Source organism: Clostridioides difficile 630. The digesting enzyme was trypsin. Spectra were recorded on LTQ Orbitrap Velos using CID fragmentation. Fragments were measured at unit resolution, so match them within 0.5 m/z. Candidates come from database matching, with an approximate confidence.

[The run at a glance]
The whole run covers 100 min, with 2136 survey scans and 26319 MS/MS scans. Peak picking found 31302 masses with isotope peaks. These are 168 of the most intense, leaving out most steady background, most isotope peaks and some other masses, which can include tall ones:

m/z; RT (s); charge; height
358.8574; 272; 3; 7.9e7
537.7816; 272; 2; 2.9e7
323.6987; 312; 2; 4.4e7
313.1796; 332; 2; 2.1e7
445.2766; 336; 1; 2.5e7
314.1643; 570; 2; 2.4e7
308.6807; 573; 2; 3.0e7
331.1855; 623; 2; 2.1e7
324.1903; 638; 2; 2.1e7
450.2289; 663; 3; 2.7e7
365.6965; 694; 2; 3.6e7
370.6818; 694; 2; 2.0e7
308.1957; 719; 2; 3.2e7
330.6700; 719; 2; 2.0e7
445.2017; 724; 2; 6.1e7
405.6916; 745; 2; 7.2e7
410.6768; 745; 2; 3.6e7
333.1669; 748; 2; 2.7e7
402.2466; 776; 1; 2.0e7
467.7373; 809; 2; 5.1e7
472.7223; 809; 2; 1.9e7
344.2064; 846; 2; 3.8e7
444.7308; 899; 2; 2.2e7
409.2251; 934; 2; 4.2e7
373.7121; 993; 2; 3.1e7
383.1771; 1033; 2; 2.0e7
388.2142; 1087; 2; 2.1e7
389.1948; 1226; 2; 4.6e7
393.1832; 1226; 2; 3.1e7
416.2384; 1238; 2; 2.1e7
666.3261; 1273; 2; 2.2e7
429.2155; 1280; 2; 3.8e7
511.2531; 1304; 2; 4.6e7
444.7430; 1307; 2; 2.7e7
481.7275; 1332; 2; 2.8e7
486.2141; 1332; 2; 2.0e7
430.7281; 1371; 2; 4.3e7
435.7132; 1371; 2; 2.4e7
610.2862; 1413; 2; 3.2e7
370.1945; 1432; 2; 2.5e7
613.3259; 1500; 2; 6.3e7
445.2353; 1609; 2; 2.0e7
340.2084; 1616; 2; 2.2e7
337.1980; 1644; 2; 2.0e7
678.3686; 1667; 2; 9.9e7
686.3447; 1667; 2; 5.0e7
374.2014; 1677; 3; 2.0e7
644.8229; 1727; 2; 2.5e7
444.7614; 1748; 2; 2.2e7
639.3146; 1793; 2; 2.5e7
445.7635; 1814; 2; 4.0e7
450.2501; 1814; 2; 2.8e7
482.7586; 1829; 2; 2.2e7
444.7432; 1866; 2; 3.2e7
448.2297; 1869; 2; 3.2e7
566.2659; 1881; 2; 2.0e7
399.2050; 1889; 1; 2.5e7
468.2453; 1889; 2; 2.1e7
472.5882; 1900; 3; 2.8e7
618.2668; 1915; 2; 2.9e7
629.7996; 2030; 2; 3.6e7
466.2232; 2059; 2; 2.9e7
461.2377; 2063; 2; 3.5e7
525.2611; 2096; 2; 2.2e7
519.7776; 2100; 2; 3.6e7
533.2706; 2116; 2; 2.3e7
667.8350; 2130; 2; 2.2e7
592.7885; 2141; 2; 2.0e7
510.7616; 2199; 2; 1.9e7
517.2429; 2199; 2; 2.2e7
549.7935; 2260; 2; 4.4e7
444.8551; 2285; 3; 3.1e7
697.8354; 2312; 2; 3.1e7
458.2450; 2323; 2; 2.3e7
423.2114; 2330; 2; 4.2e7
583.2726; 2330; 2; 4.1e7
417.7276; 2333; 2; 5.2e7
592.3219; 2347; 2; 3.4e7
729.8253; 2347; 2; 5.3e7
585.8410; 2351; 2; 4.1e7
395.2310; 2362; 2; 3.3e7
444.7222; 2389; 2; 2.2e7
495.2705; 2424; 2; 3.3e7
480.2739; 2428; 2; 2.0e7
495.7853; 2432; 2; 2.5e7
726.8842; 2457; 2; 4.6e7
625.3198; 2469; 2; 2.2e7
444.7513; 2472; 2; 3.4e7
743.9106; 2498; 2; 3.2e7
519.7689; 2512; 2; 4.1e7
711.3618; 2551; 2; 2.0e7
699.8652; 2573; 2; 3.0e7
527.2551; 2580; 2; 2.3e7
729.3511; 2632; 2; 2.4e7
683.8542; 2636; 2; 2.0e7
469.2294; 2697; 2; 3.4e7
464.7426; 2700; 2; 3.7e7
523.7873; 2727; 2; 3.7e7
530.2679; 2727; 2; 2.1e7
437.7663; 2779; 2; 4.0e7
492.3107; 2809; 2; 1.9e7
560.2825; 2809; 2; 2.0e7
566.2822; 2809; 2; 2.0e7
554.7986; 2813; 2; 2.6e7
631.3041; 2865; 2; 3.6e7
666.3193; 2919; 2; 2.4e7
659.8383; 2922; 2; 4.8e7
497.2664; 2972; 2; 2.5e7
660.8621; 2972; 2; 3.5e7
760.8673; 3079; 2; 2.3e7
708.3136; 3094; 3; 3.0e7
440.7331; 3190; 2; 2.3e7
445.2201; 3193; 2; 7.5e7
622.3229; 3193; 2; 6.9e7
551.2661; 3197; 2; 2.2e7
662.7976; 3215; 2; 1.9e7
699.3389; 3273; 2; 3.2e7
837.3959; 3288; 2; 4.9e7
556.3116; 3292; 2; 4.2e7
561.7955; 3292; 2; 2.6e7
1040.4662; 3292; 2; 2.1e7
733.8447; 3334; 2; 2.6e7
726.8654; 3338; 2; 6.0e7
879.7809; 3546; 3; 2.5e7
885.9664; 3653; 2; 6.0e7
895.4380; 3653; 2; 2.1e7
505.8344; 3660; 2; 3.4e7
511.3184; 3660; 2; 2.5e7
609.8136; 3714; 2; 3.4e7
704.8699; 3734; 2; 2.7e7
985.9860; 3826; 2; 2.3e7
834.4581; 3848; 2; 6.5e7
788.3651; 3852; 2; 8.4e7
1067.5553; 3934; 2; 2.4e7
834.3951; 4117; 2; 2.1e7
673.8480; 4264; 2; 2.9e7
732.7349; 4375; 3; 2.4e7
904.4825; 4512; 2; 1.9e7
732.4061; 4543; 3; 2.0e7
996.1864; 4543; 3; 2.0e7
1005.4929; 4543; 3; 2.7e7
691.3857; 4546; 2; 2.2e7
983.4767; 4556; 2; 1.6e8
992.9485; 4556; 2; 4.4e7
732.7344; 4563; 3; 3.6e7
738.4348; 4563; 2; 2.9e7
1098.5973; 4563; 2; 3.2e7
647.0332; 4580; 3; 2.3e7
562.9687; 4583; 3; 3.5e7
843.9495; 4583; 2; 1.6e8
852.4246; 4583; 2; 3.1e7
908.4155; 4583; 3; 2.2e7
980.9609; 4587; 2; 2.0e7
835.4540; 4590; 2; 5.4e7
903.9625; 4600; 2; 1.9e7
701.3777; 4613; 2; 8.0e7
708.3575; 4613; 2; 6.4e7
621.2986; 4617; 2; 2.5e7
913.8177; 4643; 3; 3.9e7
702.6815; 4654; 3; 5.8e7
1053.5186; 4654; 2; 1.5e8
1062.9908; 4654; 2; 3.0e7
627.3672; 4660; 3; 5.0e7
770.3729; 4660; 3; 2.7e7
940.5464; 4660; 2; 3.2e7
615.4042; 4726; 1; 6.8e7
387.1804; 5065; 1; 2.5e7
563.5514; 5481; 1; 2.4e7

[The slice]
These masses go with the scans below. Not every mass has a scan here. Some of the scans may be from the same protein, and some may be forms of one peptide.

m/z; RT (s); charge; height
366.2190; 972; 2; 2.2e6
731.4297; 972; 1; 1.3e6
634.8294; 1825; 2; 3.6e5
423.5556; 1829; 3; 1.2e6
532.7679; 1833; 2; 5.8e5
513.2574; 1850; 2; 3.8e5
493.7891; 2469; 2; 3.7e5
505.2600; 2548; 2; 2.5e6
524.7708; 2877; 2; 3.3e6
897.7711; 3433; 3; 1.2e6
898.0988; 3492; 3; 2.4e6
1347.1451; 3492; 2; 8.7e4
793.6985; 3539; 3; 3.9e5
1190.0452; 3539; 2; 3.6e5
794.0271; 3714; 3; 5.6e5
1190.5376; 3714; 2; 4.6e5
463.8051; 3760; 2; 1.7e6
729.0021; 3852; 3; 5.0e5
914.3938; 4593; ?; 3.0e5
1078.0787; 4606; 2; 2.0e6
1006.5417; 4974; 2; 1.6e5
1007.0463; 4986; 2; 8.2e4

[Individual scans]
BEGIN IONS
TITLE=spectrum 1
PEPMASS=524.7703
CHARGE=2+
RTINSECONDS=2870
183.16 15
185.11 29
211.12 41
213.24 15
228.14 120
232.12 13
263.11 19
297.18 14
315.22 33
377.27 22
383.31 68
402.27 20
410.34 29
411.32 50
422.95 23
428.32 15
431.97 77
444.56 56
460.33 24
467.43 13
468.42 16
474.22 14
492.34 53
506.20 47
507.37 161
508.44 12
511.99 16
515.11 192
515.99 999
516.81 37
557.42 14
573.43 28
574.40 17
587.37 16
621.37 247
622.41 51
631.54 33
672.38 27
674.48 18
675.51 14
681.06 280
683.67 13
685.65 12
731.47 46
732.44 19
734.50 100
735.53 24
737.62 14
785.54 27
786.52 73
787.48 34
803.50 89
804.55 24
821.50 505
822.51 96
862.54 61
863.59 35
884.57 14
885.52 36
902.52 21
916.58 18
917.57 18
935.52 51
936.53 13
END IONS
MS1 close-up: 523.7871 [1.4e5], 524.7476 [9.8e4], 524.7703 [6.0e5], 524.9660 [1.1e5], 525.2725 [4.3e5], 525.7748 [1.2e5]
Annotated peaks: 377.27 is y3 +MVK, 492.34 is y4 +D, 621.37 is y5 +E, 734.50 is y6 +I, 821.50 is y7 +S, 935.52 is y8 +N, 228.14 is b2 +LN, 315.22 is b3 +S, 672.38 is b6 +IED, 902.52 is b8 +MV, 211.12 is b2-NH3, 410.34 is b4-H2O, 785.54 is b7-H2O, 786.52 is b7-NH3, 885.52 is b8-NH3, 803.50 is b7 or y7-H2O, 515.99 is precursor-H2O²⁺, 622.41 is y5+i, 735.53 is y6+i, 787.48 is b7-NH3+i, 822.51 is y7+i, 936.53 is y8+i
Peptide: LNSIEDMVK, probability 99%

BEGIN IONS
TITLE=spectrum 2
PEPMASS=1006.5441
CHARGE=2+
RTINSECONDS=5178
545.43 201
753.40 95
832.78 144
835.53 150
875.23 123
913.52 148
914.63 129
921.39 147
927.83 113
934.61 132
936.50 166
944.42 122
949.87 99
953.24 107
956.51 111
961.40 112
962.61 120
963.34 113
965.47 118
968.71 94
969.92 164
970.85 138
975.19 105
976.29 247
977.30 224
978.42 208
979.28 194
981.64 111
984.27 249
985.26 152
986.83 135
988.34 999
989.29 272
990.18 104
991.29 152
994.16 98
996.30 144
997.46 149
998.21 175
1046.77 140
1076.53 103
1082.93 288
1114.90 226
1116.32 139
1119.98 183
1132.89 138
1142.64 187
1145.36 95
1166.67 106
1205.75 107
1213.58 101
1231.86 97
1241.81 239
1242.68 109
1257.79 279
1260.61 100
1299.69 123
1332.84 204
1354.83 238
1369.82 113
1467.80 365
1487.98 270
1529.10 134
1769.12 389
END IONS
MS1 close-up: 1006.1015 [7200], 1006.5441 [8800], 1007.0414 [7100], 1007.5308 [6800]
Annotated peaks: 545.43 is y5, 1257.79 is y11, 1487.98 is y13 +TE, 949.87 is y17²⁺, 1142.64 is b11, 1241.81 is b12 +V, 1354.83 is b13 +L, 1467.80 is b14 +I, 1769.12 is b17 +SDV, 981.64 is y9-H2O, 1369.82 is y12-NH3, 1242.68 is b12+i
Peptide: GGALLITEEEEVLISDVPK, probability 99%

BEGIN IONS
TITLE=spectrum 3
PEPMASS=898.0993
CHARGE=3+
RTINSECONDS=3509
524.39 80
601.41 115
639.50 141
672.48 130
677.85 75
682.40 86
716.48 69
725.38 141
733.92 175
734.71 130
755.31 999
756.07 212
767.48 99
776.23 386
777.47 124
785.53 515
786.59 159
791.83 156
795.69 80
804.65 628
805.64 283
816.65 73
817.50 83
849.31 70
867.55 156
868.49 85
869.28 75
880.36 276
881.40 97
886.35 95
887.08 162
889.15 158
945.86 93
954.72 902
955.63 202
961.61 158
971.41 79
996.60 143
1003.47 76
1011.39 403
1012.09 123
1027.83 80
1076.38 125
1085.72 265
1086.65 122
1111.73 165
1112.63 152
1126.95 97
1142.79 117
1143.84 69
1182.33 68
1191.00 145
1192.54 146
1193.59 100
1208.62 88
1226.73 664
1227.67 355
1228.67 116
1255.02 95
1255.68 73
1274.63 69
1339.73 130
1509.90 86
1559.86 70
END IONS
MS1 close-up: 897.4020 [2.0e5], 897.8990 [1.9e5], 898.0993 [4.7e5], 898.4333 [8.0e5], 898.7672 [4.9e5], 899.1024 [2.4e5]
Annotated peaks: 524.39 is y4, 639.50 is y5 +D, 867.55 is y7 +DI, 996.60 is y8 +E, 1111.73 is y9 +D, 1226.73 is y10 +D, 1339.73 is y11 +I, 776.23 is y13²⁺ +PN, 804.65 is y14²⁺ +G, 954.72 is y17²⁺ +N[Deamidated]GQ, 1011.39 is y18²⁺ +I, 1191.00 is y21²⁺ +ETE, 1255.02 is y22²⁺ +K, 672.48 is b6, 785.53 is b7 +I, 1085.72 is b10 +N[Deamidated]GQ, 1142.79 is b11 +G, 733.92 is b14²⁺ +PNI, 791.83 is b15²⁺ +D, 849.31 is b16²⁺ +D, 971.41 is b18²⁺ +ED, 1027.83 is b19²⁺ +I, 1192.54 is b22²⁺ +DTL, 1208.62 is y10-H2O, 795.69 is y14-H2O²⁺, 786.59 is b7+i, 1086.65 is b10+i, 1143.84 is b11+i, 1227.67 is y10+i
Peptide: ALKETEIN[Deamidated]GQGPNIDDEDIDTLYK, probability 80%; ALKETEINGQ[Deamidated]GPNIDDEDIDTLYK, probability 5%; ALKETEINGQGPN[Deamidated]IDDEDIDTLYK, probability 5%
Too few site-determining ions to place the modification firmly.

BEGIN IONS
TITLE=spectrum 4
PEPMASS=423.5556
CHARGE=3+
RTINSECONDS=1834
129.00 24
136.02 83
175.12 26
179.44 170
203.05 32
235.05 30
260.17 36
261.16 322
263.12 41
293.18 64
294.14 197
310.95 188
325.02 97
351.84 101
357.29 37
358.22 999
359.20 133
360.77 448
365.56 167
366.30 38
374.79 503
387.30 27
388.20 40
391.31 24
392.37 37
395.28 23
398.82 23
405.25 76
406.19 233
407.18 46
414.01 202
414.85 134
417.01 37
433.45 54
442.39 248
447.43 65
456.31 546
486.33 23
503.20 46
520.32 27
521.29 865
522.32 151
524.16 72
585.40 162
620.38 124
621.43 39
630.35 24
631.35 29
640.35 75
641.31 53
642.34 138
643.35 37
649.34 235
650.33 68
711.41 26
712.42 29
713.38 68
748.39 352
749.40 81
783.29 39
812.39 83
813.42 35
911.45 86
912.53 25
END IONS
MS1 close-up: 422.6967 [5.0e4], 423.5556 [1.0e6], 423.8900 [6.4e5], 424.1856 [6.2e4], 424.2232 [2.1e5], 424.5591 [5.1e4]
Annotated peaks: 261.16 is y3 +GGK, 358.22 is y4 +P, 620.38 is y6 +VY, 310.95 is y6²⁺, 392.37 is y7²⁺ +Y, 585.40 is y10²⁺ +KEE, 357.29 is b3 +VKE, 486.33 is b4 +E, 649.34 is b5 +Y, 325.02 is b5²⁺, 748.39 is b6 +V, 374.79 is b6²⁺, 911.45 is b7 +Y, 456.31 is b7²⁺, 631.35 is b5-H2O, 179.44 is b3²⁺ or y4²⁺, 521.29 is y5 or y9²⁺, 136.02 is imm Y, 359.20 is y4+i, 621.43 is y6+i, 650.33 is b5+i, 749.40 is b6+i
Peptide: VKEEYVYPGGK, probability 99%

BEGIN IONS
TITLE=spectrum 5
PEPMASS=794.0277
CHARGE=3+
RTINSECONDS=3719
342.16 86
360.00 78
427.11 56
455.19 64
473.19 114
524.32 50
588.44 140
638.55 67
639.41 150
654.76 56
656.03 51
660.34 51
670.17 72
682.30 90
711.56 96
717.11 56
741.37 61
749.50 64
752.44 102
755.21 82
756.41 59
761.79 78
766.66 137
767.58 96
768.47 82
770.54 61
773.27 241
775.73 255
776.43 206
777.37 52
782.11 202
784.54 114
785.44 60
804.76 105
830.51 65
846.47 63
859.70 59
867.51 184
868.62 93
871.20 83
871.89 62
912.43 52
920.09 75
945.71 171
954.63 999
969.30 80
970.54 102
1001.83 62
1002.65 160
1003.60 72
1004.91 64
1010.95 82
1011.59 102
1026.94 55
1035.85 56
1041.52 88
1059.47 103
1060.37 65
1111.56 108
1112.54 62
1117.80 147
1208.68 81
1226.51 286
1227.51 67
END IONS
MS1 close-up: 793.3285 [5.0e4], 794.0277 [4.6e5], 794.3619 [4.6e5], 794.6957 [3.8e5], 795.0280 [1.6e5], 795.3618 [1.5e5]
Annotated peaks: 524.32 is y4, 639.41 is y5 +D, 752.44 is y6 +I, 867.51 is y7 +D, 1111.56 is y9 +DE, 1226.51 is y10 +D, 775.73 is y13²⁺ +PNI, 804.76 is y14²⁺ +G, 954.63 is y17²⁺ +N[Deamidated]GQ, 1010.95 is y18²⁺ +I, 360.00 is b3 +ETE, 473.19 is b4 +I, 588.44 is b5 +N[Deamidated], 773.27 is b7 +GQ, 830.51 is b8 +G, 1041.52 is b10 +PN, 342.16 is b3-H2O, 920.09 is b17-H2O²⁺, 970.54 is b18-H2O²⁺, 1026.94 is b19-H2O²⁺, 1112.54 is y9+i, 1227.51 is y10+i
Peptide: ETEIN[Deamidated]GQGPNIDDEDIDTLYK, probability 95%

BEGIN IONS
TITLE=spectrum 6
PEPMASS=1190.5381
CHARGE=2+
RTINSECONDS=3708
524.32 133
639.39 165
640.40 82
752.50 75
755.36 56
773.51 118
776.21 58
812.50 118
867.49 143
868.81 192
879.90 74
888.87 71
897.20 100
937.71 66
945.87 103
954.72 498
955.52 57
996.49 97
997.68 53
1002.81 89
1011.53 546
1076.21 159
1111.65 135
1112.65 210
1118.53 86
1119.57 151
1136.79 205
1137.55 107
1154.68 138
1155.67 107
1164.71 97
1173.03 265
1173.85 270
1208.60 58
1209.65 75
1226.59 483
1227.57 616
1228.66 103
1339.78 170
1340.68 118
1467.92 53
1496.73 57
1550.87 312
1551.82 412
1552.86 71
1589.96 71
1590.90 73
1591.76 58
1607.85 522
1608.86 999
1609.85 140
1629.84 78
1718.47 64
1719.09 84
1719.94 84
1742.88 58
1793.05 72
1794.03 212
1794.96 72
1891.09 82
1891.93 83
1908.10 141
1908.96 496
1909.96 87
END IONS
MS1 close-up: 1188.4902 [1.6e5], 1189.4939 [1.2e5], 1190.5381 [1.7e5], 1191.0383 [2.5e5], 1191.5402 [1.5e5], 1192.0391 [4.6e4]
Annotated peaks: 524.32 is y4, 639.39 is y5 +D, 752.50 is y6 +I, 867.49 is y7 +D, 996.49 is y8 +E, 1111.65 is y9 +D, 1226.59 is y10 +D, 1339.78 is y11 +I, 1550.87 is y13 +PN, 776.21 is y13²⁺, 1607.85 is y14 +G, 868.81 is y15²⁺ +Q, 1793.05 is y16 +G, 897.20 is y16²⁺, 1908.10 is y17 +N[Deamidated], 954.72 is y17²⁺, 773.51 is b7, 1154.68 is b11, 1208.60 is y10-H2O, 1209.65 is y10-NH3, 1589.96 is y14-H2O, 755.36 is b7-H2O, 812.50 is b8-H2O, 1496.73 is b14-NH3, 640.40 is y5+i, 997.68 is y8+i, 1155.67 is b11+i, 1340.68 is y11+i
Peptide: ETEIN[Deamidated]GQGPNIDDEDIDTLYK, probability 45%; ETEINGQGPN[Deamidated]IDDEDIDTLYK, probability 30%; ETEINGQ[Deamidated]GPNIDDEDIDTLYK, probability 10%; other, probability 15%
Too few site-determining ions to place the modification firmly.

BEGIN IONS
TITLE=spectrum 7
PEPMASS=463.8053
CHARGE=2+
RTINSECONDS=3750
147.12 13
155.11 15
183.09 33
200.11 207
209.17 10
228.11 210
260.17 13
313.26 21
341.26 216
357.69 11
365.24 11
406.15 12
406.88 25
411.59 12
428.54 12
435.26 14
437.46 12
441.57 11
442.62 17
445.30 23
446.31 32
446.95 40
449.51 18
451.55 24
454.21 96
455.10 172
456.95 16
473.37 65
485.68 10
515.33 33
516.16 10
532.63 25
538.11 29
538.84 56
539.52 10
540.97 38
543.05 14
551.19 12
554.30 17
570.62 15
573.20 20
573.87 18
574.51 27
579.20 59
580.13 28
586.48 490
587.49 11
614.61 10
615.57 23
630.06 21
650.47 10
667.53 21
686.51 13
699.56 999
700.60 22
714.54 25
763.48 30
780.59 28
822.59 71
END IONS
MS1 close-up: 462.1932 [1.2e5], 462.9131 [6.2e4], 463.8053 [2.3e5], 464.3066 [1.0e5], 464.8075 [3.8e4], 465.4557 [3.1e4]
Annotated peaks: 473.37 is y4, 586.48 is y5 +L, 699.56 is y6 +L, 406.88 is y7²⁺ +L, 228.11 is b2 +NL, 341.26 is b3 +L, 667.53 is b6 +LNV, 780.59 is b7 +L, 763.48 is b7-NH3, 200.11 is a2, 313.26 is a3, 455.10 is precursor-H2O²⁺, 587.49 is y5+i, 700.60 is y6+i
Peptide: NLLLNVLK, probability 99%

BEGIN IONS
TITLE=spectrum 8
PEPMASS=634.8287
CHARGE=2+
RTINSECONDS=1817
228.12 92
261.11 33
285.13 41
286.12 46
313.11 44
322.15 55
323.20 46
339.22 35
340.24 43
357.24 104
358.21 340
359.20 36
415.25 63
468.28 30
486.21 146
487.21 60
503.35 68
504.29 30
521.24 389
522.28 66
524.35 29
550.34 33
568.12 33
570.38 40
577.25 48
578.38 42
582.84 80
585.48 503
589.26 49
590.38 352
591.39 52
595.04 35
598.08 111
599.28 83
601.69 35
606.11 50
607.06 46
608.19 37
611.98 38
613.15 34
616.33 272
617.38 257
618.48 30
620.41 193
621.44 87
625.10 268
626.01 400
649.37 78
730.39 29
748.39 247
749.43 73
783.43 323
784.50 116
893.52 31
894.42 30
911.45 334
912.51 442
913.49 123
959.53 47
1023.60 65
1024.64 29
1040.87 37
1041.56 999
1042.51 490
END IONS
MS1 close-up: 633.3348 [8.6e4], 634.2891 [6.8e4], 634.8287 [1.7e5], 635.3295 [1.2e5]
Same neutral mass as scan 4, in a different charge state and at about the same time. The peaks in common include scan 4's b3, b4, b5, b6, b7, y4, y6 and y10²⁺.
Annotated peaks: 358.21 is y4, 521.24 is y5 +Y, 620.41 is y6 +V, 783.43 is y7 +Y, 912.51 is y8 +E, 1041.56 is y9 +E, 585.48 is y10²⁺ +K, 228.12 is b2 +VK, 357.24 is b3 +E, 486.21 is b4 +E, 649.37 is b5 +Y, 748.39 is b6 +V, 911.45 is b7 +Y, 339.22 is b3-H2O, 468.28 is b4-H2O, 730.39 is b6-H2O, 893.52 is b7-H2O, 626.01 is precursor-H2O²⁺, 359.20 is y4+i, 487.21 is b4+i, 522.28 is y5+i, 621.44 is y6+i, 749.43 is b6+i, 784.50 is y7+i, 913.49 is y8+i, 1042.51 is y9+i
Peptide: VKEEYVYPGGK, probability 99%

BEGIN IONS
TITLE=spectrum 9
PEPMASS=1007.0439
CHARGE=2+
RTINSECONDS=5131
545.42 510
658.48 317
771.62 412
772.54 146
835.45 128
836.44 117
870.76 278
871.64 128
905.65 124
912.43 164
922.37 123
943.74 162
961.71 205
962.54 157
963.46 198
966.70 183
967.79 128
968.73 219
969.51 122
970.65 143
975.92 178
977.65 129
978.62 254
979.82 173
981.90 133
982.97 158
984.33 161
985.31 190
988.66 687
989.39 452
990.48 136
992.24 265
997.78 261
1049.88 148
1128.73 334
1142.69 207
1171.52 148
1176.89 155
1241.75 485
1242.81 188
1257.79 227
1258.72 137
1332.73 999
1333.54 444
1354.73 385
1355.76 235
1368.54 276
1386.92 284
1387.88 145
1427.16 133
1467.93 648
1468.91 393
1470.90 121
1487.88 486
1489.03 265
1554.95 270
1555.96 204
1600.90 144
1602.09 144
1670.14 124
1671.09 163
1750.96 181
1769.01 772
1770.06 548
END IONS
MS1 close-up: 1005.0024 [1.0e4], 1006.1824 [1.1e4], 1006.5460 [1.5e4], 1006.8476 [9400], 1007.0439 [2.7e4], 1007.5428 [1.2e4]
Annotated peaks: 545.42 is y5, 658.48 is y6 +I, 771.62 is y7 +L, 870.76 is y8 +V, 1128.73 is y10 +EE, 1257.79 is y11 +E, 1386.92 is y12 +E, 1487.88 is y13 +T, 1600.90 is y14 +I, 1142.69 is b11, 1241.75 is b12 +V, 1354.73 is b13 +L, 1467.93 is b14 +I, 1554.95 is b15 +S, 1769.01 is b17 +DV, 1750.96 is b17-H2O, 997.78 is precursor-H2O²⁺, 772.54 is y7+i, 871.64 is y8+i, 1242.81 is b12+i, 1258.72 is y11+i, 1355.76 is b13+i, 1387.88 is y12+i, 1468.91 is b14+i, 1489.03 is y13+i, 1555.96 is b15+i, 1602.09 is y14+i, 1770.06 is b17+i
Peptide: GGALLITEEEEVLISDVPK as its M+1 isotope, probability 99%

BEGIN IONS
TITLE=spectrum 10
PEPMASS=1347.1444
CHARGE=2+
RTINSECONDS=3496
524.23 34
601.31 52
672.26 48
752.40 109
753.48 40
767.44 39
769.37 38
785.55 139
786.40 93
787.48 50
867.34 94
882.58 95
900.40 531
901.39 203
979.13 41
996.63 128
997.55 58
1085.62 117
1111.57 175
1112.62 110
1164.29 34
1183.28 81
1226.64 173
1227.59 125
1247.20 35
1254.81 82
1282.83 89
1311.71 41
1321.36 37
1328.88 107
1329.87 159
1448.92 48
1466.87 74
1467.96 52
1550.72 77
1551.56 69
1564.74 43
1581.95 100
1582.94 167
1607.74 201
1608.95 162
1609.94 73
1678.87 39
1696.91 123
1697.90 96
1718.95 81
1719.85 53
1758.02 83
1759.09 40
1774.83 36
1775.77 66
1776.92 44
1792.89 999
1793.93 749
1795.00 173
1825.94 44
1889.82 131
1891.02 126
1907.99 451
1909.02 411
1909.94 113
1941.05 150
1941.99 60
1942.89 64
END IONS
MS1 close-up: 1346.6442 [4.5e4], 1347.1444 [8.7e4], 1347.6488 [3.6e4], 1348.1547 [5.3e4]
Annotated peaks: 752.40 is y6, 867.34 is y7 +D, 996.63 is y8 +E, 1111.57 is y9 +D, 1226.64 is y10 +D, 1550.72 is y13 +PNI, 1607.74 is y14 +G, 1792.89 is y16 +GQ, 1907.99 is y17 +N[Deamidated], 1254.81 is y22²⁺, 785.55 is b7, 900.40 is b8 +N[Deamidated], 1085.62 is b10 +GQ, 1466.87 is b14, 1581.95 is b15 +D, 1696.91 is b16 +D, 1825.94 is b17 +E, 1941.05 is b18 +D, 1718.95 is y15-NH3, 1774.83 is y16-H2O, 1889.82 is y17-H2O, 882.58 is b8-H2O, 1448.92 is b14-H2O, 1564.74 is b15-NH3, 1678.87 is b16-H2O, 753.48 is y6+i, 901.39 is b8+i, 997.55 is y8+i, 1112.62 is y9+i, 1227.59 is y10+i, 1467.96 is b14+i, 1551.56 is y13+i, 1697.90 is b16+i, 1719.85 is y15-NH3+i, 1793.93 is y16+i, 1891.02 is y17-H2O+i, 1909.02 is y17+i, 1941.99 is b18+i
Peptide: ALKETEIN[Deamidated]GQGPNIDDEDIDTLYK as its M+1 isotope, probability 90%

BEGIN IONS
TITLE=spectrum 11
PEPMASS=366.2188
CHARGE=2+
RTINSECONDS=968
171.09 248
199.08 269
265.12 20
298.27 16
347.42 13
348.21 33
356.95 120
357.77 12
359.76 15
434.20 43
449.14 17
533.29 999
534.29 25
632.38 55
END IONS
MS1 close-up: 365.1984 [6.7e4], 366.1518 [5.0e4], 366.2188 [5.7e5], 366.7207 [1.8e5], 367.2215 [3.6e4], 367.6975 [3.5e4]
Annotated peaks: 434.20 is y4, 533.29 is y5 +V, 632.38 is y6 +V, 199.08 is b2 +VV, 298.27 is b3 +V, 171.09 is a2, 356.95 is precursor-H2O²⁺, 534.29 is y5+i
Peptide: VVVDATK, probability 99%

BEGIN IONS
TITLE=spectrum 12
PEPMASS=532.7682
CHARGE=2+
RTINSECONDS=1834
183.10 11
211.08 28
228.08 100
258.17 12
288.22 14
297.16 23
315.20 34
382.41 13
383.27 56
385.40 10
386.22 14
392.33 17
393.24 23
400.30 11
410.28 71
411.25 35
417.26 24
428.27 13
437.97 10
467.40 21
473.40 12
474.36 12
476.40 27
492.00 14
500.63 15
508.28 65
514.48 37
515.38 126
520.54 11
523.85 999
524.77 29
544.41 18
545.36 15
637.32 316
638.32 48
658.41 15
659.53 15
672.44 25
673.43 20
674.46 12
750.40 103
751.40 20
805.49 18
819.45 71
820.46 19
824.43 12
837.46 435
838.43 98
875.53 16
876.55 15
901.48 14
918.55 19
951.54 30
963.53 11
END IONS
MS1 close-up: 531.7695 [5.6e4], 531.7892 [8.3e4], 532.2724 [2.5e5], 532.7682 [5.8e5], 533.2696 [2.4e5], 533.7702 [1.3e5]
Relative to scan 1, the neutral mass is about 16.00 Da heavier. Recurring here: that scan's b2, b3 and b6. Shifted by that mass: scan 1's y3 to 393.24, y4 to 508.28, y5 to 637.32, y6 to 750.40, y7 to 837.46.
Annotated peaks: 393.24 is y3 +M[Oxidation]VK, 508.28 is y4 +D, 637.32 is y5 +E, 750.40 is y6 +I, 837.46 is y7 +S, 951.54 is y8 +N, 476.40 is y8²⁺, 228.08 is b2 +LN, 315.20 is b3 +S, 672.44 is b6 +IED, 467.40 is y8-H2O²⁺, 211.08 is b2-NH3, 297.16 is b3-H2O, 410.28 is b4-H2O, 523.85 is precursor-H2O²⁺, 638.32 is y5+i, 751.40 is y6+i, 838.43 is y7+i
Peptide: LNSIEDM[Oxidation]VK, probability 99%

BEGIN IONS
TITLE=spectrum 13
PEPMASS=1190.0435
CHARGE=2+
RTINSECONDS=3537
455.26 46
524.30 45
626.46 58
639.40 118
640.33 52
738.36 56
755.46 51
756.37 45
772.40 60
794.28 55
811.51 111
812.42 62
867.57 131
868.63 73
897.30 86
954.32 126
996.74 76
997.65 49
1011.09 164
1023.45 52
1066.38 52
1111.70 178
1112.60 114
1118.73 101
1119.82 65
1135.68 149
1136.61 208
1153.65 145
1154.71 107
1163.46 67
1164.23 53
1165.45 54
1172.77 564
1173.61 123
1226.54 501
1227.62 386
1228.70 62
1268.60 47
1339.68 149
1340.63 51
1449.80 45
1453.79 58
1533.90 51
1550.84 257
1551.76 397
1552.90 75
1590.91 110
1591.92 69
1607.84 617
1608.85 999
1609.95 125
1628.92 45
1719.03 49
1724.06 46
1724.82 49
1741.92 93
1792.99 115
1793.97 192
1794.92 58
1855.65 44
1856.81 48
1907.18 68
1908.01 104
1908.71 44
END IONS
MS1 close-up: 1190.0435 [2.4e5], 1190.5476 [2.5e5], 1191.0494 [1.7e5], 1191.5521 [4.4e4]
Relative to scan 5, the neutral mass is about 0.99 Da lighter. The peaks in common include scan 5's y4, y5, y7, y9, y10 and y17²⁺.
Annotated peaks: 524.30 is y4, 639.40 is y5 +D, 867.57 is y7 +DI, 996.74 is y8 +E, 1111.70 is y9 +D, 1226.54 is y10 +D, 1339.68 is y11 +I, 1453.79 is y12 +N, 1550.84 is y13 +P, 1607.84 is y14 +G, 1792.99 is y16 +GQ, 897.30 is y16²⁺, 954.32 is y17²⁺ +N, 772.40 is b7, 1153.65 is b11, 1268.60 is b12 +D, 1533.90 is y13-NH3, 455.26 is b4-H2O, 626.46 is b6-H2O, 755.46 is b7-NH3, 811.51 is b8-H2O, 1023.45 is b10-NH3, 1135.68 is b11-H2O, 1136.61 is b11-NH3, 640.33 is y5+i, 997.65 is y8+i, 1112.60 is y9+i, 1154.71 is b11+i, 1227.62 is y10+i, 1340.63 is y11+i
Peptide: ETEINGQGPNIDDEDIDTLYK, probability 99%

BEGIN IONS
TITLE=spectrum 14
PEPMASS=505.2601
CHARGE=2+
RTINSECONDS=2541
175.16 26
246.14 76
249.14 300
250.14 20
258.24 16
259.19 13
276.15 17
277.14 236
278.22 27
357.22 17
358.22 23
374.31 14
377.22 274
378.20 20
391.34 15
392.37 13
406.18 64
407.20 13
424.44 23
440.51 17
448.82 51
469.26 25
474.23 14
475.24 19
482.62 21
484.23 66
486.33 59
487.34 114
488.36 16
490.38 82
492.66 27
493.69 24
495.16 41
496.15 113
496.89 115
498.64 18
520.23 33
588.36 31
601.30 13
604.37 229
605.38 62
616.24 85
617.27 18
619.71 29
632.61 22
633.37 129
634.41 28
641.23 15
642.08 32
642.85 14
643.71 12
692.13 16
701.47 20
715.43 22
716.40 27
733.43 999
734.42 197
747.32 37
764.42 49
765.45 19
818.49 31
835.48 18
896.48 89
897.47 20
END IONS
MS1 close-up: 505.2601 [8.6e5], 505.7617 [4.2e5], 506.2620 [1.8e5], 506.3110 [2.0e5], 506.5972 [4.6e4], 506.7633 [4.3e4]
Annotated peaks: 175.16 is y1 +R, 246.14 is y2 +A, 377.22 is y3 +M, 490.38 is y4 +I, 604.37 is y5 +N, 733.43 is y6 +E, 896.48 is y7 +Y, 448.82 is y7²⁺, 277.14 is b2 +LY, 406.18 is b3 +E, 520.23 is b4 +N, 633.37 is b5 +I, 764.42 is b6 +M, 835.48 is b7 +A, 715.43 is y6-H2O, 716.40 is y6-NH3, 616.24 is b5-NH3, 747.32 is b6-NH3, 818.49 is b7-NH3, 249.14 is a2, 496.15 is precursor-H2O²⁺, 407.20 is b3+i, 617.27 is b5-NH3+i, 634.41 is b5+i, 734.42 is y6+i, 765.45 is b6+i, 897.47 is y7+i
Peptide: LYENIMAR, probability 99%

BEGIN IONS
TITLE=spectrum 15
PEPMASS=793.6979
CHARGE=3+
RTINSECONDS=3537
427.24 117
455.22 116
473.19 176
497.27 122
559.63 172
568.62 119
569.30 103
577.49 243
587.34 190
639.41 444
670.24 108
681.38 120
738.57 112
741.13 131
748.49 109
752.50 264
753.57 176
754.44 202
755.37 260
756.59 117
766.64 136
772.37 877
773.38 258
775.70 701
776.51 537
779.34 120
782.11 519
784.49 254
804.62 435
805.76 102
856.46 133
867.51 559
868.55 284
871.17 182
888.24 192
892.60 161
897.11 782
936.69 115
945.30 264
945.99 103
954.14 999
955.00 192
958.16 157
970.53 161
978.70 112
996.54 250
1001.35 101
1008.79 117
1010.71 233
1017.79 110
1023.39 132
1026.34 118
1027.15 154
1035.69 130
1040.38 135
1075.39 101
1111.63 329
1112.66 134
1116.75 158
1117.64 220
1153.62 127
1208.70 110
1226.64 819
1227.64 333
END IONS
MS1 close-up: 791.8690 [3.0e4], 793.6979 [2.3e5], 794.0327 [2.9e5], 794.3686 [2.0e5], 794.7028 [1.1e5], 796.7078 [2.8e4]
Same neutral mass as scan 13, at another charge and at about the same time. Recurring here: scan 13's b11, y5, y7, y8, y9, y10, y16²⁺ and y17²⁺.
Annotated peaks: 639.41 is y5, 752.50 is y6 +I, 867.51 is y7 +D, 996.54 is y8 +E, 1111.63 is y9 +D, 1226.64 is y10 +D, 775.70 is y13²⁺ +PNI, 804.62 is y14²⁺ +G, 897.11 is y16²⁺ +GQ, 954.14 is y17²⁺ +N, 1010.71 is y18²⁺ +I, 1075.39 is y19²⁺ +E, 473.19 is b4, 587.34 is b5 +N, 772.37 is b7 +GQ, 1153.62 is b11, 577.49 is b11²⁺, 871.17 is b16²⁺, 1035.69 is b19²⁺ +DTL, 569.30 is b5-H2O, 754.44 is b7-H2O, 755.37 is b7-NH3, 773.38 is b7+i, 1112.66 is y9+i, 1227.64 is y10+i
Peptide: ETEINGQGPNIDDEDIDTLYK, probability 99%

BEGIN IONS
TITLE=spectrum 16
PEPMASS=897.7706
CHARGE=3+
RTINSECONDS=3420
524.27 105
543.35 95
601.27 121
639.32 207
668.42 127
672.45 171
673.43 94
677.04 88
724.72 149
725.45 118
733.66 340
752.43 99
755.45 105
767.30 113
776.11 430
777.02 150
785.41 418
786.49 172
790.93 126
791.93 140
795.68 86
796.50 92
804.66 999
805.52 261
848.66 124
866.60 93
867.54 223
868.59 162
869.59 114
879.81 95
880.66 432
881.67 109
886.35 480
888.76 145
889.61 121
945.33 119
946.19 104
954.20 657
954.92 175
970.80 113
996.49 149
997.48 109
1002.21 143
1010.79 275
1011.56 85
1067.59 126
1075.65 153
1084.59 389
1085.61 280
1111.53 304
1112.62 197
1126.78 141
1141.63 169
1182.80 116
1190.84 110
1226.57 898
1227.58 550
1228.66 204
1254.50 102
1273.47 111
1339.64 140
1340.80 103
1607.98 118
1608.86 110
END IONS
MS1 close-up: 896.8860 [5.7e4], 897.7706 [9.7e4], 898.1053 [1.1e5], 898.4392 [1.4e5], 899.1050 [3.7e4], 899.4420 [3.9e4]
Against scan 13, this peptide measures about 312.22 Da heavier. Recurring here: scan 13's y4, y5, y7, y8, y9, y10, y11 and y17²⁺.
Annotated peaks: 524.27 is y4, 639.32 is y5 +D, 752.43 is y6 +I, 867.54 is y7 +D, 996.49 is y8 +E, 1111.53 is y9 +D, 1226.57 is y10 +D, 1339.64 is y11 +I, 776.11 is y13²⁺ +PN, 804.66 is y14²⁺ +G, 954.20 is y17²⁺ +NGQ, 1010.79 is y18²⁺ +I, 543.35 is b5, 672.45 is b6 +E, 785.41 is b7 +I, 1141.63 is b11, 677.04 is b13²⁺ +PN, 733.66 is b14²⁺ +I, 790.93 is b15²⁺ +D, 848.66 is b16²⁺ +D, 970.80 is b18²⁺ +ED, 1273.47 is b23²⁺, 1067.59 is b10-NH3, 1182.80 is b22-H2O²⁺, 1084.59 is b10 or b20²⁺, 673.43 is b6+i, 786.49 is b7+i, 997.48 is y8+i, 1112.62 is y9+i, 1227.58 is y10+i, 1340.80 is y11+i
Peptide: ALKETEINGQGPNIDDEDIDTLYK, probability 99%

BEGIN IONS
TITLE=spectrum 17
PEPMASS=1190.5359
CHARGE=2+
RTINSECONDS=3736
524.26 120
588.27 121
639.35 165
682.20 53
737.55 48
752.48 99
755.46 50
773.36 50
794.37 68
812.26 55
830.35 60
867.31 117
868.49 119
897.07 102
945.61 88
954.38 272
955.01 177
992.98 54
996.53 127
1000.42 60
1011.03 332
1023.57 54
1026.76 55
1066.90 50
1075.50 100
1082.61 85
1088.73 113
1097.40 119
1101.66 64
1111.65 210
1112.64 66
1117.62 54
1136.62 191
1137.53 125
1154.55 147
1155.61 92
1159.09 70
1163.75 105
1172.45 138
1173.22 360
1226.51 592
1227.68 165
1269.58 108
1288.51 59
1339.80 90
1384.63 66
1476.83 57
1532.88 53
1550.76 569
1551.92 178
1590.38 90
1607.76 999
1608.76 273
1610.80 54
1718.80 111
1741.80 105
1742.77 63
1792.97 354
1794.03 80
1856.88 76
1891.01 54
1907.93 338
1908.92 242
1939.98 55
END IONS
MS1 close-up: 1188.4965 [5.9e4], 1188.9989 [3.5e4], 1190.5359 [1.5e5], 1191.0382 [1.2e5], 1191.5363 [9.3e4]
Same neutral mass as scan 5, at another charge and at about the same time. Shared peaks include scan 5's b8, y4, y5, y6, y9, y10, y17²⁺ and y18²⁺.
Annotated peaks: 524.26 is y4, 639.35 is y5 +D, 752.48 is y6 +I, 996.53 is y8 +ED, 1111.65 is y9 +D, 1226.51 is y10 +D, 1339.80 is y11 +I, 1550.76 is y13 +PN, 1607.76 is y14 +G, 868.49 is y15²⁺ +Q, 1792.97 is y16 +G, 897.07 is y16²⁺, 1907.93 is y17 +N[Deamidated], 954.38 is y17²⁺, 1011.03 is y18²⁺ +I, 1075.50 is y19²⁺ +E, 588.27 is b5, 773.36 is b7 +GQ, 830.35 is b8 +G, 1154.55 is b11 +PNI, 1269.58 is b12 +D, 1384.63 is b13 +D, 1741.80 is b16 +EDI, 1856.88 is b17 +D, 1532.88 is y13-H2O, 1718.80 is y15-NH3, 945.61 is y17-H2O²⁺, 755.46 is b7-H2O, 812.26 is b8-H2O, 1023.57 is b10-H2O, 1136.62 is b11-H2O, 1610.80 is b15-H2O, 1112.64 is y9+i, 1155.61 is b11+i, 1227.68 is y10+i, 1551.92 is y13+i, 1608.76 is y14+i, 1742.77 is b16+i, 1794.03 is y16+i, 1908.92 is y17+i
Peptide: ETEIN[Deamidated]GQGPNIDDEDIDTLYK, probability 98%

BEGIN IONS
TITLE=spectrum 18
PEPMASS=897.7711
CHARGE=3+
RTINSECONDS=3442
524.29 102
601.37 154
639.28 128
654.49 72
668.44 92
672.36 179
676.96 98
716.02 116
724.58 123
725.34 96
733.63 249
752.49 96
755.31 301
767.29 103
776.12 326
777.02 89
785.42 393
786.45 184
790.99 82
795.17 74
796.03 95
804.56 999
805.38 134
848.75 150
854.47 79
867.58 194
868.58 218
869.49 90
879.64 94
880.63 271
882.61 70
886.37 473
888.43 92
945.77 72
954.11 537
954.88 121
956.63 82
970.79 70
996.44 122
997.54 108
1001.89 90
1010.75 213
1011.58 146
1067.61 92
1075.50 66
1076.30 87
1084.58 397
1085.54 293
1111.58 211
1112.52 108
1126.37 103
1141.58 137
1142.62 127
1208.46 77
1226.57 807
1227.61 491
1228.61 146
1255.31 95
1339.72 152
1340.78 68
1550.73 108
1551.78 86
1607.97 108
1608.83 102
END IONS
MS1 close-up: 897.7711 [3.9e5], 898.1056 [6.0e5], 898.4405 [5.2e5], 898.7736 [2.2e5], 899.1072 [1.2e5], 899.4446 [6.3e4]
The same precursor as scan 16 and at about the same time. The peaks in common include scan 16's y8, y9, y10, y11, y13²⁺, y14²⁺, y17²⁺ and y18²⁺.
Annotated peaks: 524.29 is y4, 639.28 is y5 +D, 752.49 is y6 +I, 867.58 is y7 +D, 996.44 is y8 +E, 1111.58 is y9 +D, 1226.57 is y10 +D, 1339.72 is y11 +I, 1550.73 is y13 +PN, 776.12 is y13²⁺, 804.56 is y14²⁺ +G, 868.58 is y15²⁺ +Q, 954.11 is y17²⁺ +NG, 1010.75 is y18²⁺ +I, 672.36 is b6, 785.42 is b7 +I, 956.63 is b9 +NG, 1141.58 is b11 +QG, 676.96 is b13²⁺ +PN, 733.63 is b14²⁺ +I, 790.99 is b15²⁺ +D, 848.75 is b16²⁺ +D, 970.79 is b18²⁺ +ED, 1208.46 is y10-H2O, 654.49 is b6-H2O, 882.61 is b8-NH3, 1067.61 is b10-NH3, 724.58 is b14-H2O²⁺, 1084.58 is b10 or b20²⁺, 786.45 is b7+i, 1112.52 is y9+i, 1227.61 is y10+i, 1340.78 is y11+i, 1551.78 is y13+i
Peptide: ALKETEINGQGPNIDDEDIDTLYK, probability 99%

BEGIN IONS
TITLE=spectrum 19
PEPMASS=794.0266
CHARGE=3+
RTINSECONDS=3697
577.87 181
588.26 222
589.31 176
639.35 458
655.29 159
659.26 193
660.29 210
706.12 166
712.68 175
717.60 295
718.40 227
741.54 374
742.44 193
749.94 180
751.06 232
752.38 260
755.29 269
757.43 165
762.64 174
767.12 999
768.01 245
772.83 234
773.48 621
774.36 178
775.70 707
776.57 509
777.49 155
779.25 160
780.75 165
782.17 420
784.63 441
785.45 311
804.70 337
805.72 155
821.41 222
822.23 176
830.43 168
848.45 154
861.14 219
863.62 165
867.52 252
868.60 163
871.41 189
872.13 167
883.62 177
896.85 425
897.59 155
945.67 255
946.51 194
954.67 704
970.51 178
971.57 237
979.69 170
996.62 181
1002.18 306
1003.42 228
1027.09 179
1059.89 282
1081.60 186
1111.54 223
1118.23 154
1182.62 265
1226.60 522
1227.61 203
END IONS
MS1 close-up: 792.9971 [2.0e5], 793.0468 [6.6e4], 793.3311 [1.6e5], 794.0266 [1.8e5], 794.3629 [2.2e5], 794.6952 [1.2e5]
The same neutral mass as scan 17, at another charge. Shared peaks include that scan's b8, y5, y6, y8, y9, y10, y16²⁺ and y17²⁺.
Annotated peaks: 639.35 is y5, 752.38 is y6 +I, 867.52 is y7 +D, 996.62 is y8 +E, 1111.54 is y9 +D, 1226.60 is y10 +D, 775.70 is y13²⁺ +PNI, 804.70 is y14²⁺ +G, 896.85 is y16²⁺ +GQ, 954.67 is y17²⁺ +N[Deamidated], 588.26 is b5, 773.48 is b7 +GQ, 830.43 is b8 +G, 577.87 is b11²⁺ +PNI, 757.43 is b14²⁺ +DDE, 871.41 is b16²⁺ +DI, 979.69 is b18²⁺ +DT, 774.36 is b7+i, 1227.61 is y10+i
Peptide: ETEIN[Deamidated]GQGPNIDDEDIDTLYK, probability 95%

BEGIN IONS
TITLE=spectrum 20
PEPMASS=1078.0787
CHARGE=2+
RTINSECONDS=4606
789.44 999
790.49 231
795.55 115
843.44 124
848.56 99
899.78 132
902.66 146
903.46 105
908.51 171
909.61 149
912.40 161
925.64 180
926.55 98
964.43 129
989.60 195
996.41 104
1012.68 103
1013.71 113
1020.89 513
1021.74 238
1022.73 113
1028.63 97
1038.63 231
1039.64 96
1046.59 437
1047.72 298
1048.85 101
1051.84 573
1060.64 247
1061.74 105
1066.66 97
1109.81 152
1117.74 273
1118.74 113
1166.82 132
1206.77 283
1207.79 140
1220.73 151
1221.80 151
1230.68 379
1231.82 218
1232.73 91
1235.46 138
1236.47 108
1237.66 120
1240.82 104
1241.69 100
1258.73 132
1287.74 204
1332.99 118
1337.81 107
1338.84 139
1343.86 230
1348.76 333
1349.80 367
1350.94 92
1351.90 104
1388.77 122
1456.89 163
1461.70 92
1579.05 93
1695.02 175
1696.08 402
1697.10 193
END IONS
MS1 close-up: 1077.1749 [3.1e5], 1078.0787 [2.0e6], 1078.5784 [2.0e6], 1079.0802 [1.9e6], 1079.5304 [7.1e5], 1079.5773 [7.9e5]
Annotated peaks: 789.44 is y7, 902.66 is y8 +I, 989.60 is y9 +S, 1046.59 is y10 +G, 1117.74 is y11 +A, 1230.68 is y12 +L, 1343.86 is y13 +I, 1456.89 is y14 +L, 925.64 is b8, 1038.63 is b9 +L, 1109.81 is b10 +A, 1166.82 is b11 +G, 1028.63 is y10-H2O, 908.51 is b8-NH3, 1348.76 is b13-H2O, 1349.80 is b13-NH3, 1338.84 is a13, 790.49 is y7+i, 903.46 is y8+i, 926.55 is b8+i, 1039.64 is b9+i, 1047.72 is y10+i, 1118.74 is y11+i, 1231.82 is y12+i, 1350.94 is b13-NH3+i
Peptide: LNQDDILILAGSIPSTLDEK, probability 99%

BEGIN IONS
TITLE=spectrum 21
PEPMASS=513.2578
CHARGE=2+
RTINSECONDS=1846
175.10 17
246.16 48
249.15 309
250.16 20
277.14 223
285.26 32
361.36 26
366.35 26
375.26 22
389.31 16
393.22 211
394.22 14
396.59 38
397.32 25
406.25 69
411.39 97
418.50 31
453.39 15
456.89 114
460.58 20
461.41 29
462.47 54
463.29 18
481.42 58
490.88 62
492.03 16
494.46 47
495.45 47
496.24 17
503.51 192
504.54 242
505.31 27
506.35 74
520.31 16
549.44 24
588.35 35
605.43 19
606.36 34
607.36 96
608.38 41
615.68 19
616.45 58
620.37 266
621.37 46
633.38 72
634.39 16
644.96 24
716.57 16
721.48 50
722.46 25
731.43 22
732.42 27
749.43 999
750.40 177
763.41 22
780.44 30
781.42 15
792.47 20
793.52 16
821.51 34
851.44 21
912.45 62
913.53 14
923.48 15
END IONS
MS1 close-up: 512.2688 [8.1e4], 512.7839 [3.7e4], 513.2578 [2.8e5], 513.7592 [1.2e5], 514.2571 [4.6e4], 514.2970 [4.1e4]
Relative to scan 14, this peptide measures about 16.00 Da heavier. Recurring here: scan 14's b2, b3, b4, b5 and y2. Moved by the same mass: scan 14's b6 to 780.44, b7 to 851.44, y3 to 393.22, y4 to 506.35, y5 to 620.37.
Annotated peaks: 246.16 is y2 +AR, 393.22 is y3 +M[Oxidation], 506.35 is y4 +I, 620.37 is y5 +N, 749.43 is y6 +E, 912.45 is y7 +Y, 456.89 is y7²⁺, 277.14 is b2 +LY, 406.25 is b3 +E, 520.31 is b4 +N, 633.38 is b5 +I, 780.44 is b6 +M[Oxidation], 851.44 is b7 +A, 731.43 is y6-H2O, 732.42 is y6-NH3, 763.41 is b6-NH3, 249.15 is a2, 504.54 is precursor-H2O²⁺, 394.22 is y3+i, 621.37 is y5+i, 634.39 is b5+i, 750.40 is y6+i, 781.42 is b6+i, 913.53 is y7+i
Peptide: LYENIM[Oxidation]AR, probability 99%

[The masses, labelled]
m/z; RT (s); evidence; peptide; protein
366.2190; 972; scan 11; VVVDATK; fruK
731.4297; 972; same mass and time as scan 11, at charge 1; VVVDATK; fruK
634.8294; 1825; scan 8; VKEEYVYPGGK; fruK
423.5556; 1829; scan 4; VKEEYVYPGGK; fruK
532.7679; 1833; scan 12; LNSIEDM[Oxidation]VK; fruK
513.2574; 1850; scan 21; LYENIM[Oxidation]AR; fruK
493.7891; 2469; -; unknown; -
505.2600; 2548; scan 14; LYENIMAR; fruK
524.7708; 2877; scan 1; LNSIEDMVK; fruK
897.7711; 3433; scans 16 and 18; ALKETEINGQGPNIDDEDIDTLYK; fruK
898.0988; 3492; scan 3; ALKETEIN[Deamidated]GQGPNIDDEDIDTLYK (site uncertain); fruK
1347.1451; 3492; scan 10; ALKETEIN[Deamidated]GQGPNIDDEDIDTLYK as its M+1 isotope; fruK
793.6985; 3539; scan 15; ETEINGQGPNIDDEDIDTLYK; fruK
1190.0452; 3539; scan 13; ETEINGQGPNIDDEDIDTLYK; fruK
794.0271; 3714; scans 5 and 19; ETEIN[Deamidated]GQGPNIDDEDIDTLYK; fruK
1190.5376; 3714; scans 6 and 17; ETEIN[Deamidated]GQGPNIDDEDIDTLYK; fruK
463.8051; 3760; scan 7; NLLLNVLK; fruK
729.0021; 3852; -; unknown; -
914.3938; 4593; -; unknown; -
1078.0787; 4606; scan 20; LNQDDILILAGSIPSTLDEK; fruK
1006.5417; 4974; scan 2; GGALLITEEEEVLISDVPK; fruK
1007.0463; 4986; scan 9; GGALLITEEEEVLISDVPK as its M+1 isotope; fruK

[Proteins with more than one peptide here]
- Scans 1, 2, 3, 4, 5, 6, 7, 8, 9, 10, 11, 12, 13, 14, 15, 16, 17, 18, 19, 20 and 21: 9 peptides of Tagatose-6-phosphate kinase (fruK, Q185E1). These scans cover residues 28-38, 96-119, 124-151, 159-173, 194-202 and 222-240 of its 305 residues.